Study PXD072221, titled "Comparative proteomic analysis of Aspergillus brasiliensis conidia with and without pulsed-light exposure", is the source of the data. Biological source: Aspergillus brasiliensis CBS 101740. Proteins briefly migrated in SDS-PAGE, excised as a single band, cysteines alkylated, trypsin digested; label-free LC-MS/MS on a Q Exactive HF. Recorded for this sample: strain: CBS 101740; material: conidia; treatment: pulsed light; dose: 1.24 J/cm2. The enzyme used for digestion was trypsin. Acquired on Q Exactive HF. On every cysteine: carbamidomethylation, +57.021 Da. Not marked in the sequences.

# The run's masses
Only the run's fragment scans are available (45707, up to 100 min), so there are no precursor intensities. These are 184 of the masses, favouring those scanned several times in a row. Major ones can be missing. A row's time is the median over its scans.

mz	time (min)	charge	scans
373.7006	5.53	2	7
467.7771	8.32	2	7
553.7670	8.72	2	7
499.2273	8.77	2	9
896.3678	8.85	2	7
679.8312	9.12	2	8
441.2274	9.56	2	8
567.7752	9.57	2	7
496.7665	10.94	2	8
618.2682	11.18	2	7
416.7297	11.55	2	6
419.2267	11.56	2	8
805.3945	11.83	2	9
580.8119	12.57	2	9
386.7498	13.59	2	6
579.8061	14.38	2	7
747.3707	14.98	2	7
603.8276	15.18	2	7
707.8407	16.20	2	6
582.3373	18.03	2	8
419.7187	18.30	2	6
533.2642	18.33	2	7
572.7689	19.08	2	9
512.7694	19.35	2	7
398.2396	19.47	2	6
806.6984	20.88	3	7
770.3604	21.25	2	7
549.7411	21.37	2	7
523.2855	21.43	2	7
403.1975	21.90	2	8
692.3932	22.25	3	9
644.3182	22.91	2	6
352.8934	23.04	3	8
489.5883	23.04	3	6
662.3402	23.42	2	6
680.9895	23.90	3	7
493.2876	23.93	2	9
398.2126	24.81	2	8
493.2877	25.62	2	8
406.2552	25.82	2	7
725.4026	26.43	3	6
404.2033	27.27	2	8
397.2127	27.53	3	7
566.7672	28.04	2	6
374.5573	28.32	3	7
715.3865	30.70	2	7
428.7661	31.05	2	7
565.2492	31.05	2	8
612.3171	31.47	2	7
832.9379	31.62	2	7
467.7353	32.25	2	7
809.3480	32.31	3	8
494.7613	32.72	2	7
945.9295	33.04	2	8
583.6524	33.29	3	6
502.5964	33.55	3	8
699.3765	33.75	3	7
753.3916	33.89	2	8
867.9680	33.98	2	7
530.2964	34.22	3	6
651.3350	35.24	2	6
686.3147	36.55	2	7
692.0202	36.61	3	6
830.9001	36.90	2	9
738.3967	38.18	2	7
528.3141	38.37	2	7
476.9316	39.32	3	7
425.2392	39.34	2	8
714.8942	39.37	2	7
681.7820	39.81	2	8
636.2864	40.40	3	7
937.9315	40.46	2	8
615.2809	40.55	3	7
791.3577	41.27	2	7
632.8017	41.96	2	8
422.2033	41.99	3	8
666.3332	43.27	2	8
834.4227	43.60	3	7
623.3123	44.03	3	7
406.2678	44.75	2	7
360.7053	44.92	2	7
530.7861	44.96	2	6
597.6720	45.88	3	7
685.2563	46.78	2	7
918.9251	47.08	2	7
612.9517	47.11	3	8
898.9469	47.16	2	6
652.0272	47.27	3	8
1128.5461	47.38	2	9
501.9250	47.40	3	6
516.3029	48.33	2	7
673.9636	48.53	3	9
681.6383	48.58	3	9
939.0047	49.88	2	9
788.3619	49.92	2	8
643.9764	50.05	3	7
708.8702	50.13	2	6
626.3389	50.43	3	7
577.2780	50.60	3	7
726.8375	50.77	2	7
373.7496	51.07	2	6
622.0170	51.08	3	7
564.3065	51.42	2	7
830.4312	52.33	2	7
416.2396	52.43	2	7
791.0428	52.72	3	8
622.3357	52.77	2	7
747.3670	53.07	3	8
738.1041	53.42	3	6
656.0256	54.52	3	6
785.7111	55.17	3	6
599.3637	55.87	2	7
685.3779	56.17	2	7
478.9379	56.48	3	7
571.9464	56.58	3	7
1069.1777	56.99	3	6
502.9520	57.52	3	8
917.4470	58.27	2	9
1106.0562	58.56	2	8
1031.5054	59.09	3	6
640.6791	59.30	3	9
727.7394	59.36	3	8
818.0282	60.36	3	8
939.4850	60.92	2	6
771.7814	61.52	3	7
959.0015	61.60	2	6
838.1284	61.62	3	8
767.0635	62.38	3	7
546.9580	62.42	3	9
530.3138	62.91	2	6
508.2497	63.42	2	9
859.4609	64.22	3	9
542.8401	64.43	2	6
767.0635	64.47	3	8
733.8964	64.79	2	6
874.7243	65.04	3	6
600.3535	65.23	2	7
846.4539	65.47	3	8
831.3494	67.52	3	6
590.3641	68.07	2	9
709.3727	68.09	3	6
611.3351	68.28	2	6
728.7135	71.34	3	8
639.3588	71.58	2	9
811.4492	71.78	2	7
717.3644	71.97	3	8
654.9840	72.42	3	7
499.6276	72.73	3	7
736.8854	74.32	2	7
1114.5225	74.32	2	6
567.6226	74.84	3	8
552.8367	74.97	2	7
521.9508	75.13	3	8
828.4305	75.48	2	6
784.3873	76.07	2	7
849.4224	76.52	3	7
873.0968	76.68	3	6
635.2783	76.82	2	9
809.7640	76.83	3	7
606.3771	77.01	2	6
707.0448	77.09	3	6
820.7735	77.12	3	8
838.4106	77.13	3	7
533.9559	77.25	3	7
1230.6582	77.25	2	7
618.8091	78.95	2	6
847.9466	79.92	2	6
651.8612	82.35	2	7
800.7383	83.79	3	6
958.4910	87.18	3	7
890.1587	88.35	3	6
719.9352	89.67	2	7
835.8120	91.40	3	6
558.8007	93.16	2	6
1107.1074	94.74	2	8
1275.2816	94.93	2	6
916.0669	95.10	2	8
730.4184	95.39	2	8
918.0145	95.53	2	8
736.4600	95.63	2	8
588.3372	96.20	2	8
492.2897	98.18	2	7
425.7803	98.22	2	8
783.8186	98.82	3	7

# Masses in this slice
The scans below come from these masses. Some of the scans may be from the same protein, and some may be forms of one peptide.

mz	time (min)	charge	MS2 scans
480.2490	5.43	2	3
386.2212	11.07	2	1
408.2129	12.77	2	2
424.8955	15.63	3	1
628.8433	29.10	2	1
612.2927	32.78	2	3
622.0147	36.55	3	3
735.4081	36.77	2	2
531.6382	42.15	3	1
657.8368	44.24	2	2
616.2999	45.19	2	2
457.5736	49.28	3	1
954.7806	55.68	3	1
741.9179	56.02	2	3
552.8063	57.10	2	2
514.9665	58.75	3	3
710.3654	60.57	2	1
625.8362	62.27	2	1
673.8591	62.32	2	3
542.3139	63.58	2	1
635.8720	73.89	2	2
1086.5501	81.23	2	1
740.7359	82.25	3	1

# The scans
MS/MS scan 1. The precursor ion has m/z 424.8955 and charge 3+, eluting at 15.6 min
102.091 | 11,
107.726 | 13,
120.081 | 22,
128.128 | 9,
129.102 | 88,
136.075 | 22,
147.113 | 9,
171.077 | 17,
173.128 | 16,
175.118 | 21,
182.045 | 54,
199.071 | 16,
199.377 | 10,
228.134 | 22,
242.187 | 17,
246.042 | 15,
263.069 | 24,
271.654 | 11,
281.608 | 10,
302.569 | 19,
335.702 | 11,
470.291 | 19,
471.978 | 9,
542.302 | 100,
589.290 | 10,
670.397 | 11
Possible identities:
* DM(ox)AGVLKPQAAR	probable
Peak annotations:
102.091 | 11 [?],
107.726 | 13 [?],
120.081 | 22 [?],
128.128 | 9 [?],
129.102 | 88 [?],
136.075 | 22 [?],
147.113 | 9 [?],
171.077 | 17 [?],
173.128 | 16 [?],
175.118 | 21 [y1],
182.045 | 54 [?],
199.071 | 16 [b2-64],
199.377 | 10 [?],
228.134 | 22 [int AGV],
242.187 | 17 [?],
246.042 | 15 [?],
263.069 | 24 [b2],
271.654 | 11 [y5^2],
281.608 | 10 [?],
302.569 | 19 [?],
335.702 | 11 [y6^2],
470.291 | 19 [y9^2],
471.978 | 9 [?],
542.302 | 100 [y5],
589.290 | 10 [?],
670.397 | 11 [y6]

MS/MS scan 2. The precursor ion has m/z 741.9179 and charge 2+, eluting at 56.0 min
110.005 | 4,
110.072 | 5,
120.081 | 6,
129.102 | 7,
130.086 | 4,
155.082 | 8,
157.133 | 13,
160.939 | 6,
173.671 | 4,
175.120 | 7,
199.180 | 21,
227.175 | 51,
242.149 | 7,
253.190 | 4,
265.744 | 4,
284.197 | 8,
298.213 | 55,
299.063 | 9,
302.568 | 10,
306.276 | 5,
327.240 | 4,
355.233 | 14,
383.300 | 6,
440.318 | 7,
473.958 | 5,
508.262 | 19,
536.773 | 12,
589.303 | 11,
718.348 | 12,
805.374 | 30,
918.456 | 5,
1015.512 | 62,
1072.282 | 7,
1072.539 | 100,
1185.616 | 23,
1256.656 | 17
Possible identities:
* LLAIGPLSEQTGQR	secure
Peak annotations:
110.005 | 4 [?],
110.072 | 5 [?],
120.081 | 6 [?],
129.102 | 7 [?],
130.086 | 4 [?],
155.082 | 8 [int GP],
157.133 | 13 [?],
160.939 | 6 [?],
173.671 | 4 [?],
175.120 | 7 [y1],
199.180 | 21 [a2],
227.175 | 51 [b2],
242.149 | 7 [int AIG],
253.190 | 4 [?],
265.744 | 4 [?],
284.197 | 8 [?],
298.213 | 55 [b3],
299.063 | 9 [?],
302.568 | 10 [?],
306.276 | 5 [?],
327.240 | 4 [?],
355.233 | 14 [int LAIG],
383.300 | 6 [?],
440.318 | 7 [?],
473.958 | 5 [?],
508.262 | 19 [y9^2],
536.773 | 12 [y10^2],
589.303 | 11 [y5],
718.348 | 12 [y6],
805.374 | 30 [y7],
918.456 | 5 [y8],
1015.512 | 62 [y9],
1072.282 | 7 [?],
1072.539 | 100 [y10],
1185.616 | 23 [y11],
1256.656 | 17 [y12]

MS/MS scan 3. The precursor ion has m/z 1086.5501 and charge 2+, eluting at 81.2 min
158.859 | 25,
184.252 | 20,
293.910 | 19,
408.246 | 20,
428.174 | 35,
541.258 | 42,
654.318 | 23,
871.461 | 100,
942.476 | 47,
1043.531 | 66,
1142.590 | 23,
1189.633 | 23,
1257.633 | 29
Possible identities:
* DTGATILELDVTAPQAELDAK with an M+1 precursor	probable
Peak annotations:
158.859 | 25 [?],
184.252 | 20 [?],
293.910 | 19 [?],
408.246 | 20 [?],
428.174 | 35 [b5-18],
541.258 | 42 [b6-18],
654.318 | 23 [?],
871.461 | 100 [y8],
942.476 | 47 [y9],
1043.531 | 66 [y10],
1142.590 | 23 [y11],
1189.633 | 23 [?],
1257.633 | 29 [y12]

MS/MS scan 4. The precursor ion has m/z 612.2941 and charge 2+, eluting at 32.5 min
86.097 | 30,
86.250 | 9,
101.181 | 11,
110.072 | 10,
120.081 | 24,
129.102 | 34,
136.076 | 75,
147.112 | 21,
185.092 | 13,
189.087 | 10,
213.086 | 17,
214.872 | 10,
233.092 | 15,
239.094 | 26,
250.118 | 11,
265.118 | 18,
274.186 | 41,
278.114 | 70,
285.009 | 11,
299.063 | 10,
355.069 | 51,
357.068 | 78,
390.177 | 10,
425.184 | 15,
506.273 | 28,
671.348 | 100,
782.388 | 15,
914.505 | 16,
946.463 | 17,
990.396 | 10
Possible identities:
* YNFQPAGGDVR	probable
Peak annotations:
86.097 | 30 [?],
86.250 | 9 [?],
101.181 | 11 [?],
110.072 | 10 [?],
120.081 | 24 [immonium F],
129.102 | 34 [?],
136.076 | 75 [immonium Y],
147.112 | 21 [?],
185.092 | 13 [?],
189.087 | 10 [?],
213.086 | 17 [?],
214.872 | 10 [?],
233.092 | 15 [?],
239.094 | 26 [?],
250.118 | 11 [a2],
265.118 | 18 [?],
274.186 | 41 [y2],
278.114 | 70 [b2],
285.009 | 11 [?],
299.063 | 10 [?],
355.069 | 51 [?],
357.068 | 78 [?],
390.177 | 10 [int NFQ],
425.184 | 15 [b3],
506.273 | 28 [?],
671.348 | 100 [y7],
782.388 | 15 [y8-17],
914.505 | 16 [?],
946.463 | 17 [y9],
990.396 | 10 [?]

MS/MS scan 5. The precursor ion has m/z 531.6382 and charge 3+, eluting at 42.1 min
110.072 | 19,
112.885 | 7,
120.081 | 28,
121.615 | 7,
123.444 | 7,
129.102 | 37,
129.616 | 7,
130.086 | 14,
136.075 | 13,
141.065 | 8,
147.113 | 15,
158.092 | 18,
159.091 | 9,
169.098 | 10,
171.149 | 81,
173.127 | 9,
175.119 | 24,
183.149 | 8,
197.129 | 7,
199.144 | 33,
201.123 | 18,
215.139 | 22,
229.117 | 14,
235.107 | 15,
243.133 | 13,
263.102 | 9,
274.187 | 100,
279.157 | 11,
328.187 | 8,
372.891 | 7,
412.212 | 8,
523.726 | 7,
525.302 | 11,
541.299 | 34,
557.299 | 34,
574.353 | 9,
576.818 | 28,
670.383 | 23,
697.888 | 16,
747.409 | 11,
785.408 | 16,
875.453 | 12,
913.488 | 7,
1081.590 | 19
Possible identities:
* VVEIAPAKDLPADVR	secure
Peak annotations:
110.072 | 19 [?],
112.885 | 7 [?],
120.081 | 28 [?],
121.615 | 7 [?],
123.444 | 7 [?],
129.102 | 37 [?],
129.616 | 7 [?],
130.086 | 14 [?],
136.075 | 13 [?],
141.065 | 8 [?],
147.113 | 15 [?],
158.092 | 18 [y1-17],
159.091 | 9 [?],
169.098 | 10 [int AP],
171.149 | 81 [a2],
173.127 | 9 [?],
175.119 | 24 [y1],
183.149 | 8 [?],
197.129 | 7 [?],
199.144 | 33 [b2],
201.123 | 18 [int VE-28],
215.139 | 22 [int EI-28],
229.117 | 14 [int VE],
235.107 | 15 [?],
243.133 | 13 [int EI],
263.102 | 9 [?],
274.187 | 100 [y2],
279.157 | 11 [y5^2],
328.187 | 8 [b3],
372.891 | 7 [?],
412.212 | 8 [?],
523.726 | 7 [?],
525.302 | 11 [int PAKDL],
541.299 | 34 [y10^2],
557.299 | 34 [y5],
574.353 | 9 [?],
576.818 | 28 [y11^2],
670.383 | 23 [y6],
697.888 | 16 [y13^2],
747.409 | 11 [y14^2],
785.408 | 16 [y7],
875.453 | 12 [?],
913.488 | 7 [y8],
1081.590 | 19 [y10]

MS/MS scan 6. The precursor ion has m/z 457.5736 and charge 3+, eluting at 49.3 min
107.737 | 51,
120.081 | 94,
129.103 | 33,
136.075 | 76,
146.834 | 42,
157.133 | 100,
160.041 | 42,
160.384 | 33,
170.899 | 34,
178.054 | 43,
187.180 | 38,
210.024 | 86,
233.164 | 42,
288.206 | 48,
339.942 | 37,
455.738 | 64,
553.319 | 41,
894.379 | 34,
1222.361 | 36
Possible identities:
* ALEFLEDHQLR	probable
Peak annotations:
107.737 | 51 [?],
120.081 | 94 [immonium F],
129.103 | 33 [?],
136.075 | 76 [?],
146.834 | 42 [?],
157.133 | 100 [a2],
160.041 | 42 [?],
160.384 | 33 [?],
170.899 | 34 [?],
178.054 | 43 [?],
187.180 | 38 [?],
210.024 | 86 [?],
233.164 | 42 [?],
288.206 | 48 [y2],
339.942 | 37 [?],
455.738 | 64 [y7^2],
553.319 | 41 [y4],
894.379 | 34 [?],
1222.361 | 36 [?]

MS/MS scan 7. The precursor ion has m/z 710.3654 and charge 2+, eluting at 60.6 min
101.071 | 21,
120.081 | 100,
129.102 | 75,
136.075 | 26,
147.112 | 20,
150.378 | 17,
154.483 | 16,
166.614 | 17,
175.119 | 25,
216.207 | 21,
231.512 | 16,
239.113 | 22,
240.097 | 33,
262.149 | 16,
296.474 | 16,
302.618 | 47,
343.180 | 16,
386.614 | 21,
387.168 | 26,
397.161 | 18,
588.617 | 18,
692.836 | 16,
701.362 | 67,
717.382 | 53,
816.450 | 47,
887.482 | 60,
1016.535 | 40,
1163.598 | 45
Possible identities:
* QQFEAVNDLLSR	secure
Peak annotations:
101.071 | 21 [a1],
120.081 | 100 [immonium F],
129.102 | 75 [?],
136.075 | 26 [?],
147.112 | 20 [?],
150.378 | 17 [?],
154.483 | 16 [?],
166.614 | 17 [?],
175.119 | 25 [y1],
216.207 | 21 [?],
231.512 | 16 [?],
239.113 | 22 [b2-18],
240.097 | 33 [b2-17],
262.149 | 16 [y2],
296.474 | 16 [?],
302.618 | 47 [?],
343.180 | 16 [?],
386.614 | 21 [?],
387.168 | 26 [b3-17],
397.161 | 18 [?],
588.617 | 18 [?],
692.836 | 16 [?],
701.362 | 67 [parent-18^2],
717.382 | 53 [y6],
816.450 | 47 [y7],
887.482 | 60 [y8],
1016.535 | 40 [y9],
1163.598 | 45 [y10]

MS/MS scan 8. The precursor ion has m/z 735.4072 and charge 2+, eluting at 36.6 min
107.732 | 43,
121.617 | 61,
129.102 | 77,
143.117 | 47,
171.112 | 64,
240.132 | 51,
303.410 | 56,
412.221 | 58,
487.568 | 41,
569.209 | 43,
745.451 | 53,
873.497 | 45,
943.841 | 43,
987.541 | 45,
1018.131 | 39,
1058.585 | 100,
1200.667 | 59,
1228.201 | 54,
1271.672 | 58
Possible identities:
* TPAAAANQTVSIVAR	probable
Peak annotations:
107.732 | 43 [?],
121.617 | 61 [?],
129.102 | 77 [?],
143.117 | 47 [?],
171.112 | 64 [a2],
240.132 | 51 [int PAA],
303.410 | 56 [?],
412.221 | 58 [b5],
487.568 | 41 [?],
569.209 | 43 [?],
745.451 | 53 [y7],
873.497 | 45 [y8],
943.841 | 43 [?],
987.541 | 45 [y9],
1018.131 | 39 [?],
1058.585 | 100 [y10],
1200.667 | 59 [y12],
1228.201 | 54 [?],
1271.672 | 58 [y13]

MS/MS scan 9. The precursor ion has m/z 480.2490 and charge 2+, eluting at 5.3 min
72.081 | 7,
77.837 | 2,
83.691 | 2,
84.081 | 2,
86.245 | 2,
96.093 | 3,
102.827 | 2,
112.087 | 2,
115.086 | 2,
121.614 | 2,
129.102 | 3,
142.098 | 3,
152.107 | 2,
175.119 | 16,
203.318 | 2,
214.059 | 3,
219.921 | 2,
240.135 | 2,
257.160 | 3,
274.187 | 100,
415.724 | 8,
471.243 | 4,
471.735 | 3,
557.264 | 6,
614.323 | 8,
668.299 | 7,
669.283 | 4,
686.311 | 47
Possible identities:
* GDRIDEVR	outside chance
Peak annotations:
72.081 | 7 [immonium V],
77.837 | 2 [?],
83.691 | 2 [?],
84.081 | 2 [?],
86.245 | 2 [?],
96.093 | 3 [?],
102.827 | 2 [?],
112.087 | 2 [immonium R-17],
115.086 | 2 [?],
121.614 | 2 [?],
129.102 | 3 [?],
142.098 | 3 [?],
152.107 | 2 [?],
175.119 | 16 [y1],
203.318 | 2 [?],
214.059 | 3 [?],
219.921 | 2 [?],
240.135 | 2 [?],
257.160 | 3 [y2-17],
274.187 | 100 [y2],
415.724 | 8 [?],
471.243 | 4 [parent-18^2],
471.735 | 3 [parent-17^2],
557.264 | 6 [b5],
614.323 | 8 [y5-17],
668.299 | 7 [b6-18],
669.283 | 4 [b6-17],
686.311 | 47 [b6]

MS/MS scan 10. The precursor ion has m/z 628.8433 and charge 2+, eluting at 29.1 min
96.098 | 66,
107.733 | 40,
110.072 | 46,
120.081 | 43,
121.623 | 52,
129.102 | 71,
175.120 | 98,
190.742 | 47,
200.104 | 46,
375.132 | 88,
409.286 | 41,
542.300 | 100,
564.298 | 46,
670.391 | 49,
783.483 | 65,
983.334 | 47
Relative to scan 1, this peptide measures about 15.99 Da lighter. Recurring here: that scan's y1, y5 and y6.
Possible identities:
* DMAGVLKPQAAR	probable
Peak annotations:
96.098 | 66 [?],
107.733 | 40 [?],
110.072 | 46 [?],
120.081 | 43 [?],
121.623 | 52 [?],
129.102 | 71 [?],
175.120 | 98 [y1],
190.742 | 47 [?],
200.104 | 46 [int QA],
375.132 | 88 [b4],
409.286 | 41 [?],
542.300 | 100 [y5],
564.298 | 46 [?],
670.391 | 49 [y6],
783.483 | 65 [y7],
983.334 | 47 [?]

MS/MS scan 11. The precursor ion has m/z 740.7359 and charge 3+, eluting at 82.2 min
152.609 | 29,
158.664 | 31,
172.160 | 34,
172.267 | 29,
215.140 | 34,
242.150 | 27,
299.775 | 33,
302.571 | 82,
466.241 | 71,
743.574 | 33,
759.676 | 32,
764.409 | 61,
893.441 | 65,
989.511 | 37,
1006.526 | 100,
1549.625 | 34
Possible identities:
* SEKDILVASGTIIENAIGYAR	uncertain
Peak annotations:
152.609 | 29 [?],
158.664 | 31 [?],
172.160 | 34 [?],
172.267 | 29 [?],
215.140 | 34 [int TI],
242.150 | 27 [int AIG],
299.775 | 33 [?],
302.571 | 82 [?],
466.241 | 71 [y4],
743.574 | 33 [?],
759.676 | 32 [?],
764.409 | 61 [y7],
893.441 | 65 [y8],
989.511 | 37 [y9-17],
1006.526 | 100 [y9],
1549.625 | 34 [?]

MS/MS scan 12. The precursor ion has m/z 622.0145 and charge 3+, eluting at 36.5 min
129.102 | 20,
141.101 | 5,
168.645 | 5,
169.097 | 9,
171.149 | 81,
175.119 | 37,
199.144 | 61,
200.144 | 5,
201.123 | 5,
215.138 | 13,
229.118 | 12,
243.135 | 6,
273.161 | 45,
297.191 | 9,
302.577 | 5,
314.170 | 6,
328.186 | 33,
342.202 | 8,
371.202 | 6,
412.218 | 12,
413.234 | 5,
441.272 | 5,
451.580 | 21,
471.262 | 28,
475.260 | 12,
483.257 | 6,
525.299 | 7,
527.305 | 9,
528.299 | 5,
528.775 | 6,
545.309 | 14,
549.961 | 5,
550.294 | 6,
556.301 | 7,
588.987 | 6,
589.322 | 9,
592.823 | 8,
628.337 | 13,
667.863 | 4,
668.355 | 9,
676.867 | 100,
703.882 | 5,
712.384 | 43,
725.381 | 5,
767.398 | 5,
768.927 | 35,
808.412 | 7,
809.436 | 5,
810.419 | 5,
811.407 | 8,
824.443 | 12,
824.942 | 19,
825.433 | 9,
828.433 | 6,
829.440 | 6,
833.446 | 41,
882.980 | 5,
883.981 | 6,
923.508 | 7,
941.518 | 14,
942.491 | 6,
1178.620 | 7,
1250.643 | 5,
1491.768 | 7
Compared with scan 5, the neutral mass is about 271.13 Da heavier. The peaks in common include scan 5's b2, b3 and y1. Moved by the same mass, divided by the ion's charge: scan 5's y2 to 545.309 (y4 here), y5 to 828.433 (y7 here), y6 to 941.518 (y8 here), y10^2 to 676.867 (y12^2 here), y11^2 to 712.384 (y13^2 here).
Possible identities:
* VVEIAPAKDLPADVRDR	secure
Peak annotations:
129.102 | 20 [?],
141.101 | 5 [int AP-28],
168.645 | 5 [?],
169.097 | 9 [int AP],
171.149 | 81 [a2],
175.119 | 37 [y1],
199.144 | 61 [b2],
200.144 | 5 [?],
201.123 | 5 [int VE-28],
215.138 | 13 [int EI-28],
229.118 | 12 [int VE],
243.135 | 6 [int EI],
273.161 | 45 [y4^2],
297.191 | 9 [int PAK],
302.577 | 5 [?],
314.170 | 6 [int EIA],
328.186 | 33 [b3],
342.202 | 8 [int VEI],
371.202 | 6 [int DVR],
412.218 | 12 [int PAKD],
413.234 | 5 [?],
441.272 | 5 [b4],
451.580 | 21 [?],
471.262 | 28 [y8^2],
475.260 | 12 [?],
483.257 | 6 [?],
525.299 | 7 [int PAKDL],
527.305 | 9 [y4-18],
528.299 | 5 [?],
528.775 | 6 [y9^2],
545.309 | 14 [y4],
549.961 | 5 [?],
550.294 | 6 [?],
556.301 | 7 [?],
588.987 | 6 [y16^3],
589.322 | 9 [y16^3 M+1],
592.823 | 8 [y10^2],
628.337 | 13 [y11^2],
667.863 | 4 [y12-18^2],
668.355 | 9 [y12-17^2],
676.867 | 100 [y12^2],
703.882 | 5 [?],
712.384 | 43 [y13^2],
725.381 | 5 [?],
767.398 | 5 [?],
768.927 | 35 [y14^2],
808.412 | 7 [?],
809.436 | 5 [?],
810.419 | 5 [y7-18],
811.407 | 8 [y7-17],
824.443 | 12 [y15-18^2],
824.942 | 19 [y15-17^2],
825.433 | 9 [?],
828.433 | 6 [y7],
829.440 | 6 [?],
833.446 | 41 [y15^2],
882.980 | 5 [y16^2],
883.981 | 6 [?],
923.508 | 7 [b9],
941.518 | 14 [y8],
942.491 | 6 [?],
1178.620 | 7 [?],
1250.643 | 5 [?],
1491.768 | 7 [?]

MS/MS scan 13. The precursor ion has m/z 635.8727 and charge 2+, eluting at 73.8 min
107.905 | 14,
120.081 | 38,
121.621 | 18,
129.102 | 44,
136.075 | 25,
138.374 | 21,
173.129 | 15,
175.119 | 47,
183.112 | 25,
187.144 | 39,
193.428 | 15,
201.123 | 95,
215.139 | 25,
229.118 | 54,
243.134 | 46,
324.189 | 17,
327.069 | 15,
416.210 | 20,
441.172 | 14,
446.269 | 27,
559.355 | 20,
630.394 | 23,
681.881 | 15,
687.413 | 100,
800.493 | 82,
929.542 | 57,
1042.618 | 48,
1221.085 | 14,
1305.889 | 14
Possible identities:
* EVLELGALASIR	secure
Peak annotations:
107.905 | 14 [?],
120.081 | 38 [?],
121.621 | 18 [?],
129.102 | 44 [?],
136.075 | 25 [?],
138.374 | 21 [?],
173.129 | 15 [?],
175.119 | 47 [y1],
183.112 | 25 [?],
187.144 | 39 [?],
193.428 | 15 [?],
201.123 | 95 [a2],
215.139 | 25 [int LE-28],
229.118 | 54 [b2],
243.134 | 46 [int LE],
324.189 | 17 [b3-18],
327.069 | 15 [?],
416.210 | 20 [?],
441.172 | 14 [?],
446.269 | 27 [y4],
559.355 | 20 [y5],
630.394 | 23 [y6],
681.881 | 15 [?],
687.413 | 100 [y7],
800.493 | 82 [y8],
929.542 | 57 [y9],
1042.618 | 48 [y10],
1221.085 | 14 [?],
1305.889 | 14 [?]

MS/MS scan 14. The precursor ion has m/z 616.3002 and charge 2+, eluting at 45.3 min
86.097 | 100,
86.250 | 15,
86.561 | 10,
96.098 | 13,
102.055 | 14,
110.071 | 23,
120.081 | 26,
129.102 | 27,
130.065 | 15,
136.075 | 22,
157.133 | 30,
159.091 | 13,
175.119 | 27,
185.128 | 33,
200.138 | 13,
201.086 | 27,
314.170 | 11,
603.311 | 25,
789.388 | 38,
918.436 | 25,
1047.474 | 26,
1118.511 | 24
Possible identities:
* IAEEWEEVAR	secure
Peak annotations:
86.097 | 100 [immonium L/I],
86.250 | 15 [?],
86.561 | 10 [?],
96.098 | 13 [?],
102.055 | 14 [immonium E],
110.071 | 23 [?],
120.081 | 26 [?],
129.102 | 27 [?],
130.065 | 15 [?],
136.075 | 22 [?],
157.133 | 30 [a2],
159.091 | 13 [immonium W],
175.119 | 27 [y1],
185.128 | 33 [b2],
200.138 | 13 [?],
201.086 | 27 [int AE],
314.170 | 11 [b3],
603.311 | 25 [y5],
789.388 | 38 [y6],
918.436 | 25 [y7],
1047.474 | 26 [y8],
1118.511 | 24 [y9]

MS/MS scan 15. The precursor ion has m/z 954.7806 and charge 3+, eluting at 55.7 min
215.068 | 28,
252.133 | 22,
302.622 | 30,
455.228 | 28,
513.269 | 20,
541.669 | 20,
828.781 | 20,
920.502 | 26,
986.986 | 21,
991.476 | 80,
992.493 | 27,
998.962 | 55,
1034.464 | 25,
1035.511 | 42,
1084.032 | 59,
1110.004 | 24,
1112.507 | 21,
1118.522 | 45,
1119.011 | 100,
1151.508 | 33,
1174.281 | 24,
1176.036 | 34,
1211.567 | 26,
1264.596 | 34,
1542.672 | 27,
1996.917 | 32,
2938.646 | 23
Possible identities:
* ATPATANPAAPDNKYDLCPNCFLQGR	probable
Peak annotations:
215.068 | 28 [?],
252.133 | 22 [b3-18],
302.622 | 30 [?],
455.228 | 28 [int PDNK],
513.269 | 20 [b6],
541.669 | 20 [?],
828.781 | 20 [?],
920.502 | 26 [?],
986.986 | 21 [?],
991.476 | 80 [y8],
992.493 | 27 [?],
998.962 | 55 [y16^2],
1034.464 | 25 [y17^2],
1035.511 | 42 [?],
1084.032 | 59 [?],
1110.004 | 24 [y19-17^2],
1112.507 | 21 [?],
1118.522 | 45 [y19^2],
1119.011 | 100 [?],
1151.508 | 33 [y9],
1174.281 | 24 [?],
1176.036 | 34 [?],
1211.567 | 26 [?],
1264.596 | 34 [y10],
1542.672 | 27 [y12],
1996.917 | 32 [y16],
2938.646 | 23 [?]

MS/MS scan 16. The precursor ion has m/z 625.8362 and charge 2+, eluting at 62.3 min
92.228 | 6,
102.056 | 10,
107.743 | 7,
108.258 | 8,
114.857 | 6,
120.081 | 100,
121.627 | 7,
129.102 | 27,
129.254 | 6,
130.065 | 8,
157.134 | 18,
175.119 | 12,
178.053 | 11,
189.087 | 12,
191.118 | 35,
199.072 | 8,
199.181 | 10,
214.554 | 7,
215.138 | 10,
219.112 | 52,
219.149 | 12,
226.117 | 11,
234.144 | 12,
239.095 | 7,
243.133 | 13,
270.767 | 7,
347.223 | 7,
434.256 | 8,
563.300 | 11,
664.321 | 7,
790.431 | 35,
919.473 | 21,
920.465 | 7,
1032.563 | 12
Possible identities:
* FALEGAVESLSK	secure
Peak annotations:
92.228 | 6 [?],
102.056 | 10 [immonium E],
107.743 | 7 [?],
108.258 | 8 [?],
114.857 | 6 [?],
120.081 | 100 [immonium F],
121.627 | 7 [?],
129.102 | 27 [y1-18],
129.254 | 6 [?],
130.065 | 8 [?],
157.134 | 18 [?],
175.119 | 12 [?],
178.053 | 11 [?],
189.087 | 12 [?],
191.118 | 35 [a2],
199.072 | 8 [?],
199.181 | 10 [?],
214.554 | 7 [?],
215.138 | 10 [int LE-28],
219.112 | 52 [b2],
219.149 | 12 [?],
226.117 | 11 [?],
234.144 | 12 [y2],
239.095 | 7 [?],
243.133 | 13 [int LE],
270.767 | 7 [?],
347.223 | 7 [y3],
434.256 | 8 [y4],
563.300 | 11 [y5],
664.321 | 7 [?],
790.431 | 35 [y8],
919.473 | 21 [y9],
920.465 | 7 [?],
1032.563 | 12 [y10]

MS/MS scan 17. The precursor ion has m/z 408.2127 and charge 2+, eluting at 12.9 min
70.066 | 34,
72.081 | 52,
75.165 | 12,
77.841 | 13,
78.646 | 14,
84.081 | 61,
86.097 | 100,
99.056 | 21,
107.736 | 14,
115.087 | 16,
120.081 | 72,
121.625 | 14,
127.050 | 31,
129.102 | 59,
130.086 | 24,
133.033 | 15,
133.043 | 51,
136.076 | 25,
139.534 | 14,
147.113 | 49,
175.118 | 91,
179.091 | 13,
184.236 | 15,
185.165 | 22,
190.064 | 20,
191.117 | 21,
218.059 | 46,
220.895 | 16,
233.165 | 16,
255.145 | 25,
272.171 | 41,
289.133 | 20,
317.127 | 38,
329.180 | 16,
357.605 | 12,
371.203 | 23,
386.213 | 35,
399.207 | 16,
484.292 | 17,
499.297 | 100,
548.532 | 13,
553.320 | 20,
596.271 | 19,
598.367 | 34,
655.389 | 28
Possible identities:
* CGVINPR	secure
Peak annotations:
70.066 | 34 [immonium P],
72.081 | 52 [immonium V],
75.165 | 12 [?],
77.841 | 13 [?],
78.646 | 14 [?],
84.081 | 61 [?],
86.097 | 100 [immonium L/I],
99.056 | 21 [?],
107.736 | 14 [?],
115.087 | 16 [?],
120.081 | 72 [?],
121.625 | 14 [?],
127.050 | 31 [?],
129.102 | 59 [?],
130.086 | 24 [?],
133.033 | 15 [?],
133.043 | 51 [a1],
136.076 | 25 [?],
139.534 | 14 [?],
147.113 | 49 [?],
175.118 | 91 [y1],
179.091 | 13 [?],
184.236 | 15 [?],
185.165 | 22 [?],
190.064 | 20 [a2],
191.117 | 21 [?],
218.059 | 46 [b2],
220.895 | 16 [?],
233.165 | 16 [?],
255.145 | 25 [y2-17],
272.171 | 41 [y2],
289.133 | 20 [a3],
317.127 | 38 [b3],
329.180 | 16 [?],
357.605 | 12 [?],
371.203 | 23 [?],
386.213 | 35 [y3],
399.207 | 16 [parent-18^2],
484.292 | 17 [?],
499.297 | 100 [y4],
548.532 | 13 [?],
553.320 | 20 [?],
596.271 | 19 [?],
598.367 | 34 [y5],
655.389 | 28 [y6]

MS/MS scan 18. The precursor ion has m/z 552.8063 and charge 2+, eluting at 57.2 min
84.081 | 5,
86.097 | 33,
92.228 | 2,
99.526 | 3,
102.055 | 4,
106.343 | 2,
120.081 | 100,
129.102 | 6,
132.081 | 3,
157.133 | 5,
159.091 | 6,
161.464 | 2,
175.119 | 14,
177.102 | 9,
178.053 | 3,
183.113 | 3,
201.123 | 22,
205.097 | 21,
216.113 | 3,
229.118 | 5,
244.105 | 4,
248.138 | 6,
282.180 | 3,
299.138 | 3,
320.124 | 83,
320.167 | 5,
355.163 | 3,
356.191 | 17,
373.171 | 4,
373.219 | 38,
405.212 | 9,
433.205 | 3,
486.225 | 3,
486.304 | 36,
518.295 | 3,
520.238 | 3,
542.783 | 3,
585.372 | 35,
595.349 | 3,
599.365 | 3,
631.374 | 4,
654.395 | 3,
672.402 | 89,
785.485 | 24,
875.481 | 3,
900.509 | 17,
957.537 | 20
Possible identities:
* FGDLSVLPTR	secure
Peak annotations:
84.081 | 5 [?],
86.097 | 33 [immonium L/I],
92.228 | 2 [?],
99.526 | 3 [?],
102.055 | 4 [?],
106.343 | 2 [?],
120.081 | 100 [immonium F],
129.102 | 6 [?],
132.081 | 3 [?],
157.133 | 5 [?],
159.091 | 6 [?],
161.464 | 2 [?],
175.119 | 14 [y1],
177.102 | 9 [a2],
178.053 | 3 [?],
183.113 | 3 [int LS-18],
201.123 | 22 [int LS],
205.097 | 21 [b2],
216.113 | 3 [?],
229.118 | 5 [int DL],
244.105 | 4 [?],
248.138 | 6 [?],
282.180 | 3 [?],
299.138 | 3 [?],
320.124 | 83 [b3],
320.167 | 5 [?],
355.163 | 3 [?],
356.191 | 17 [y3-17],
373.171 | 4 [int GDLS],
373.219 | 38 [y3],
405.212 | 9 [a4],
433.205 | 3 [b4],
486.225 | 3 [?],
486.304 | 36 [y4],
518.295 | 3 [?],
520.238 | 3 [b5],
542.783 | 3 [?],
585.372 | 35 [y5],
595.349 | 3 [?],
599.365 | 3 [?],
631.374 | 4 [?],
654.395 | 3 [y6-18],
672.402 | 89 [y6],
785.485 | 24 [y7],
875.481 | 3 [?],
900.509 | 17 [y8],
957.537 | 20 [y9]

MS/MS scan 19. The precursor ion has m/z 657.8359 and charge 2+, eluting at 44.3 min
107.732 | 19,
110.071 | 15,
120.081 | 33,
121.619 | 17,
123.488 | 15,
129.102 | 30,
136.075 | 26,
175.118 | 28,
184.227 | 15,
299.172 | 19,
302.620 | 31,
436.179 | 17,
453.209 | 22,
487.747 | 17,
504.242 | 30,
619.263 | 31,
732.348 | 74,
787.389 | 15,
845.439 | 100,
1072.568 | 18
Possible identities:
* GANNLILDEAER	secure
Peak annotations:
107.732 | 19 [?],
110.071 | 15 [?],
120.081 | 33 [?],
121.619 | 17 [?],
123.488 | 15 [?],
129.102 | 30 [?],
136.075 | 26 [?],
175.118 | 28 [y1],
184.227 | 15 [?],
299.172 | 19 [?],
302.620 | 31 [?],
436.179 | 17 [?],
453.209 | 22 [b5-17],
487.747 | 17 [?],
504.242 | 30 [y4],
619.263 | 31 [y5],
732.348 | 74 [y6],
787.389 | 15 [?],
845.439 | 100 [y7],
1072.568 | 18 [y9]

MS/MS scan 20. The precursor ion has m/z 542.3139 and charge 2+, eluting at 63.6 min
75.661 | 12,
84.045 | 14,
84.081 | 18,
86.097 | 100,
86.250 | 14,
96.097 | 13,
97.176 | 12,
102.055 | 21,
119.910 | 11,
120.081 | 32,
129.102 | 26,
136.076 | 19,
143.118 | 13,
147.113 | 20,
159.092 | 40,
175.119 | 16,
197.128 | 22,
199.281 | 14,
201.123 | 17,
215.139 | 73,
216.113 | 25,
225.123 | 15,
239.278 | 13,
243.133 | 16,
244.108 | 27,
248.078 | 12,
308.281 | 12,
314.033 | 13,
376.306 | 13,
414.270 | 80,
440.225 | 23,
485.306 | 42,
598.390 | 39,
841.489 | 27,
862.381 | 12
Possible identities:
* ELGWLAPGIK	secure
Peak annotations:
75.661 | 12 [?],
84.045 | 14 [immonium E-18],
84.081 | 18 [immonium K-17],
86.097 | 100 [immonium L/I],
86.250 | 14 [?],
96.097 | 13 [?],
97.176 | 12 [?],
102.055 | 21 [a1],
119.910 | 11 [?],
120.081 | 32 [?],
129.102 | 26 [y1-18],
136.076 | 19 [?],
143.118 | 13 [?],
147.113 | 20 [y1],
159.092 | 40 [immonium W],
175.119 | 16 [?],
197.128 | 22 [?],
199.281 | 14 [?],
201.123 | 17 [?],
215.139 | 73 [a2],
216.113 | 25 [int GW-28],
225.123 | 15 [b2-18],
239.278 | 13 [?],
243.133 | 16 [b2],
244.108 | 27 [int GW],
248.078 | 12 [?],
308.281 | 12 [?],
314.033 | 13 [?],
376.306 | 13 [?],
414.270 | 80 [y4],
440.225 | 23 [?],
485.306 | 42 [y5],
598.390 | 39 [y6],
841.489 | 27 [y8],
862.381 | 12 [?]

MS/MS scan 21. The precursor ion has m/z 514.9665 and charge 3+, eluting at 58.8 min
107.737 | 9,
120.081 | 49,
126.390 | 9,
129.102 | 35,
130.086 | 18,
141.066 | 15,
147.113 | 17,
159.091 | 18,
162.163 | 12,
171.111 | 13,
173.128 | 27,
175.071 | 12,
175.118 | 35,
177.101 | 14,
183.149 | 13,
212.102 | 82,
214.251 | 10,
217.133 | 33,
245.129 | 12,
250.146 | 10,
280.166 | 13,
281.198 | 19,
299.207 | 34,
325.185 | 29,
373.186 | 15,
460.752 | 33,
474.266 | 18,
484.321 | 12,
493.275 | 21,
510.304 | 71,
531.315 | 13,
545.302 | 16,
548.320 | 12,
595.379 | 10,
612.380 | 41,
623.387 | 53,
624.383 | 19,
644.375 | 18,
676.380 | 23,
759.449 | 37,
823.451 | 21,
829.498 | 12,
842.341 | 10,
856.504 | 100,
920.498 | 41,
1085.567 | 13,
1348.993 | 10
Possible identities:
* KAVPNIPFQM(ox)LLR	secure
Peak annotations:
107.737 | 9 [?],
120.081 | 49 [immonium F],
126.390 | 9 [?],
129.102 | 35 [?],
130.086 | 18 [?],
141.066 | 15 [?],
147.113 | 17 [?],
159.091 | 18 [?],
162.163 | 12 [?],
171.111 | 13 [?],
173.128 | 27 [?],
175.071 | 12 [?],
175.118 | 35 [y1],
177.101 | 14 [?],
183.149 | 13 [?],
212.102 | 82 [?],
214.251 | 10 [?],
217.133 | 33 [?],
245.129 | 12 [?],
250.146 | 10 [?],
280.166 | 13 [?],
281.198 | 19 [b3-18],
299.207 | 34 [b3],
325.185 | 29 [int PNI],
373.186 | 15 [int PFQ],
460.752 | 33 [y7^2],
474.266 | 18 [?],
484.321 | 12 [y4-64],
493.275 | 21 [b5-17],
510.304 | 71 [b5],
531.315 | 13 [?],
545.302 | 16 [?],
548.320 | 12 [y4],
595.379 | 10 [?],
612.380 | 41 [y5-64],
623.387 | 53 [b6],
624.383 | 19 [?],
644.375 | 18 [?],
676.380 | 23 [y5],
759.449 | 37 [y6-64],
823.451 | 21 [y6],
829.498 | 12 [?],
842.341 | 10 [?],
856.504 | 100 [y7-64],
920.498 | 41 [y7],
1085.567 | 13 [?],
1348.993 | 10 [?]

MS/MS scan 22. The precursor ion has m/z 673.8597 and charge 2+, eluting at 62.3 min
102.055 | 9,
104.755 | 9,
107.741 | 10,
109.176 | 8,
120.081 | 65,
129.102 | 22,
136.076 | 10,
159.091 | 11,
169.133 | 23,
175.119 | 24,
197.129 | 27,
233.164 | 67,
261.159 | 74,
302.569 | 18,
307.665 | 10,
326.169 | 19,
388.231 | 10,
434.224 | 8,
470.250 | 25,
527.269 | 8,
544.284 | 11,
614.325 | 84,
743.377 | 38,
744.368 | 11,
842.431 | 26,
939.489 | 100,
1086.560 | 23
Possible identities:
* IFFPVEPEAAAR	secure
Peak annotations:
102.055 | 9 [immonium E],
104.755 | 9 [?],
107.741 | 10 [?],
109.176 | 8 [?],
120.081 | 65 [immonium F],
129.102 | 22 [?],
136.076 | 10 [?],
159.091 | 11 [?],
169.133 | 23 [int PV-28],
175.119 | 24 [y1],
197.129 | 27 [int PV],
233.164 | 67 [a2],
261.159 | 74 [b2],
302.569 | 18 [?],
307.665 | 10 [y6^2],
326.169 | 19 [int PVE],
388.231 | 10 [y4],
434.224 | 8 [?],
470.250 | 25 [y9^2],
527.269 | 8 [?],
544.284 | 11 [?],
614.325 | 84 [y6],
743.377 | 38 [y7],
744.368 | 11 [?],
842.431 | 26 [y8],
939.489 | 100 [y9],
1086.560 | 23 [y10]

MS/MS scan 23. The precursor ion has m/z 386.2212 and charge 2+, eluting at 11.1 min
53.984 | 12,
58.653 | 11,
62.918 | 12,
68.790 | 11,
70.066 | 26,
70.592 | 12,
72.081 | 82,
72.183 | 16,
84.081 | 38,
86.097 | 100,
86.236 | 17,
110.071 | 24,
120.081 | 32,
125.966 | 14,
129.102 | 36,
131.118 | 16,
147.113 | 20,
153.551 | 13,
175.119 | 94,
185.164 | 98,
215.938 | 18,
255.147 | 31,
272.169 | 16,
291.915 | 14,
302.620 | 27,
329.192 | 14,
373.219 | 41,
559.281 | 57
Possible identities:
* VIADTPR	favoured
Peak annotations:
53.984 | 12 [?],
58.653 | 11 [?],
62.918 | 12 [?],
68.790 | 11 [?],
70.066 | 26 [immonium P],
70.592 | 12 [?],
72.081 | 82 [immonium V],
72.183 | 16 [?],
84.081 | 38 [?],
86.097 | 100 [immonium L/I],
86.236 | 17 [?],
110.071 | 24 [?],
120.081 | 32 [?],
125.966 | 14 [?],
129.102 | 36 [?],
131.118 | 16 [?],
147.113 | 20 [?],
153.551 | 13 [?],
175.119 | 94 [y1],
185.164 | 98 [a2],
215.938 | 18 [?],
255.147 | 31 [y2-17],
272.169 | 16 [y2],
291.915 | 14 [?],
302.620 | 27 [?],
329.192 | 14 [?],
373.219 | 41 [y3],
559.281 | 57 [y5]

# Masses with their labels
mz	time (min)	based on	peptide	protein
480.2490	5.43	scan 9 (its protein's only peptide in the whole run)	GDRIDEVR (only a guess)	Glycosyl transferase CAP10 domain-containing protein (A0A1L9UGA6), if the peptide is right (rests on one peptide)
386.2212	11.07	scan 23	VIADTPR (uncertain)	SWIRM domain-containing protein (A0A1L9UKW2), if the peptide is right
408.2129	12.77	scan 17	CGVINPR	40S ribosomal protein S22 (A0A1L9URM4)
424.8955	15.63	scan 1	DM(ox)AGVLKPQAAR	Pyruvate carboxylase (A0A1L9UI34)
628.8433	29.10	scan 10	DMAGVLKPQAAR	Pyruvate carboxylase (A0A1L9UI34)
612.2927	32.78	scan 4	YNFQPAGGDVR	SWIRM domain-containing protein (A0A1L9UKW2)
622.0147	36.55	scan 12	VVEIAPAKDLPADVRDR	Pyruvate carboxylase (A0A1L9UI34)
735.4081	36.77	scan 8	TPAAAANQTVSIVAR	T-complex protein 1 subunit delta (A0A1L9UVB0)
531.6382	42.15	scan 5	VVEIAPAKDLPADVR	Pyruvate carboxylase (A0A1L9UI34)
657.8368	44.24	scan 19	GANNLILDEAER	T-complex protein 1 subunit delta (A0A1L9UVB0)
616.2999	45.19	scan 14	IAEEWEEVAR	Hydroxybutyrate dehydrogenase (A0A1L9UB43)
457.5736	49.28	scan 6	ALEFLEDHQLR	Terpene cyclase/mutase family member (A0A1L9UCG6)
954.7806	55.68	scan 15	ATPATANPAAPDNKYDLCPNCFLQGR	SWIRM domain-containing protein (A0A1L9UKW2)
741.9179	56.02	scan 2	LLAIGPLSEQTGQR	Pyruvate carboxylase (A0A1L9UI34)
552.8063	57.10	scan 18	FGDLSVLPTR	Pyruvate carboxylase (A0A1L9UI34)
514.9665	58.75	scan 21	KAVPNIPFQM(ox)LLR	Pyruvate carboxylase (A0A1L9UI34)
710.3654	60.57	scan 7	QQFEAVNDLLSR	PCI domain-containing protein (A0A1L9UKM1)
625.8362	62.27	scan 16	FALEGAVESLSK	Hydroxybutyrate dehydrogenase (A0A1L9UB43)
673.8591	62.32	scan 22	IFFPVEPEAAAR	PCI domain-containing protein (A0A1L9UKM1)
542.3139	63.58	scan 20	ELGWLAPGIK	Hydroxybutyrate dehydrogenase (A0A1L9UB43)
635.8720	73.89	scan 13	EVLELGALASIR	PCI domain-containing protein (A0A1L9UKM1)
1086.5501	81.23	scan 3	DTGATILELDVTAPQAELDAK with an M+1 precursor	Hydroxybutyrate dehydrogenase (A0A1L9UB43)
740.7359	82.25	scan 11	SEKDILVASGTIIENAIGYAR (uncertain)	PCI domain-containing protein (A0A1L9UKM1), if the peptide is right

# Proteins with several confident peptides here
- Scans 1, 2, 5, 10, 12, 18 and 21: 6 peptides of Pyruvate carboxylase (ASPBRDRAFT_127560, A0A1L9UI34). These scans cover residues 280-296, 647-659, 756-767, 1038-1047 and 1073-1086 of its 1192 residues.
- Scans 3, 14, 16 and 20: 4 peptides of Hydroxybutyrate dehydrogenase (ASPBRDRAFT_183179, A0A1L9UB43). These scans cover residues 48-68, 158-179 and 274-283 of its 299 residues.
- Scans 4 and 15: 2 peptides of SWIRM domain-containing protein (ASPBRDRAFT_54213, A0A1L9UKW2). These scans cover residues 357-382 and 677-687 of its 705 residues. Scan 23 may belong here too.
- Scans 7, 13 and 22: 3 peptides of PCI domain-containing protein (ASPBRDRAFT_43474, A0A1L9UKM1). These scans cover residues 19-30, 57-68 and 240-251 of its 278 residues. Scan 11 may belong here too.
- Scans 8 and 19: 2 peptides of T-complex protein 1 subunit delta (ASPBRDRAFT_116830, A0A1L9UVB0). These scans cover residues 384-410 of its 547 residues.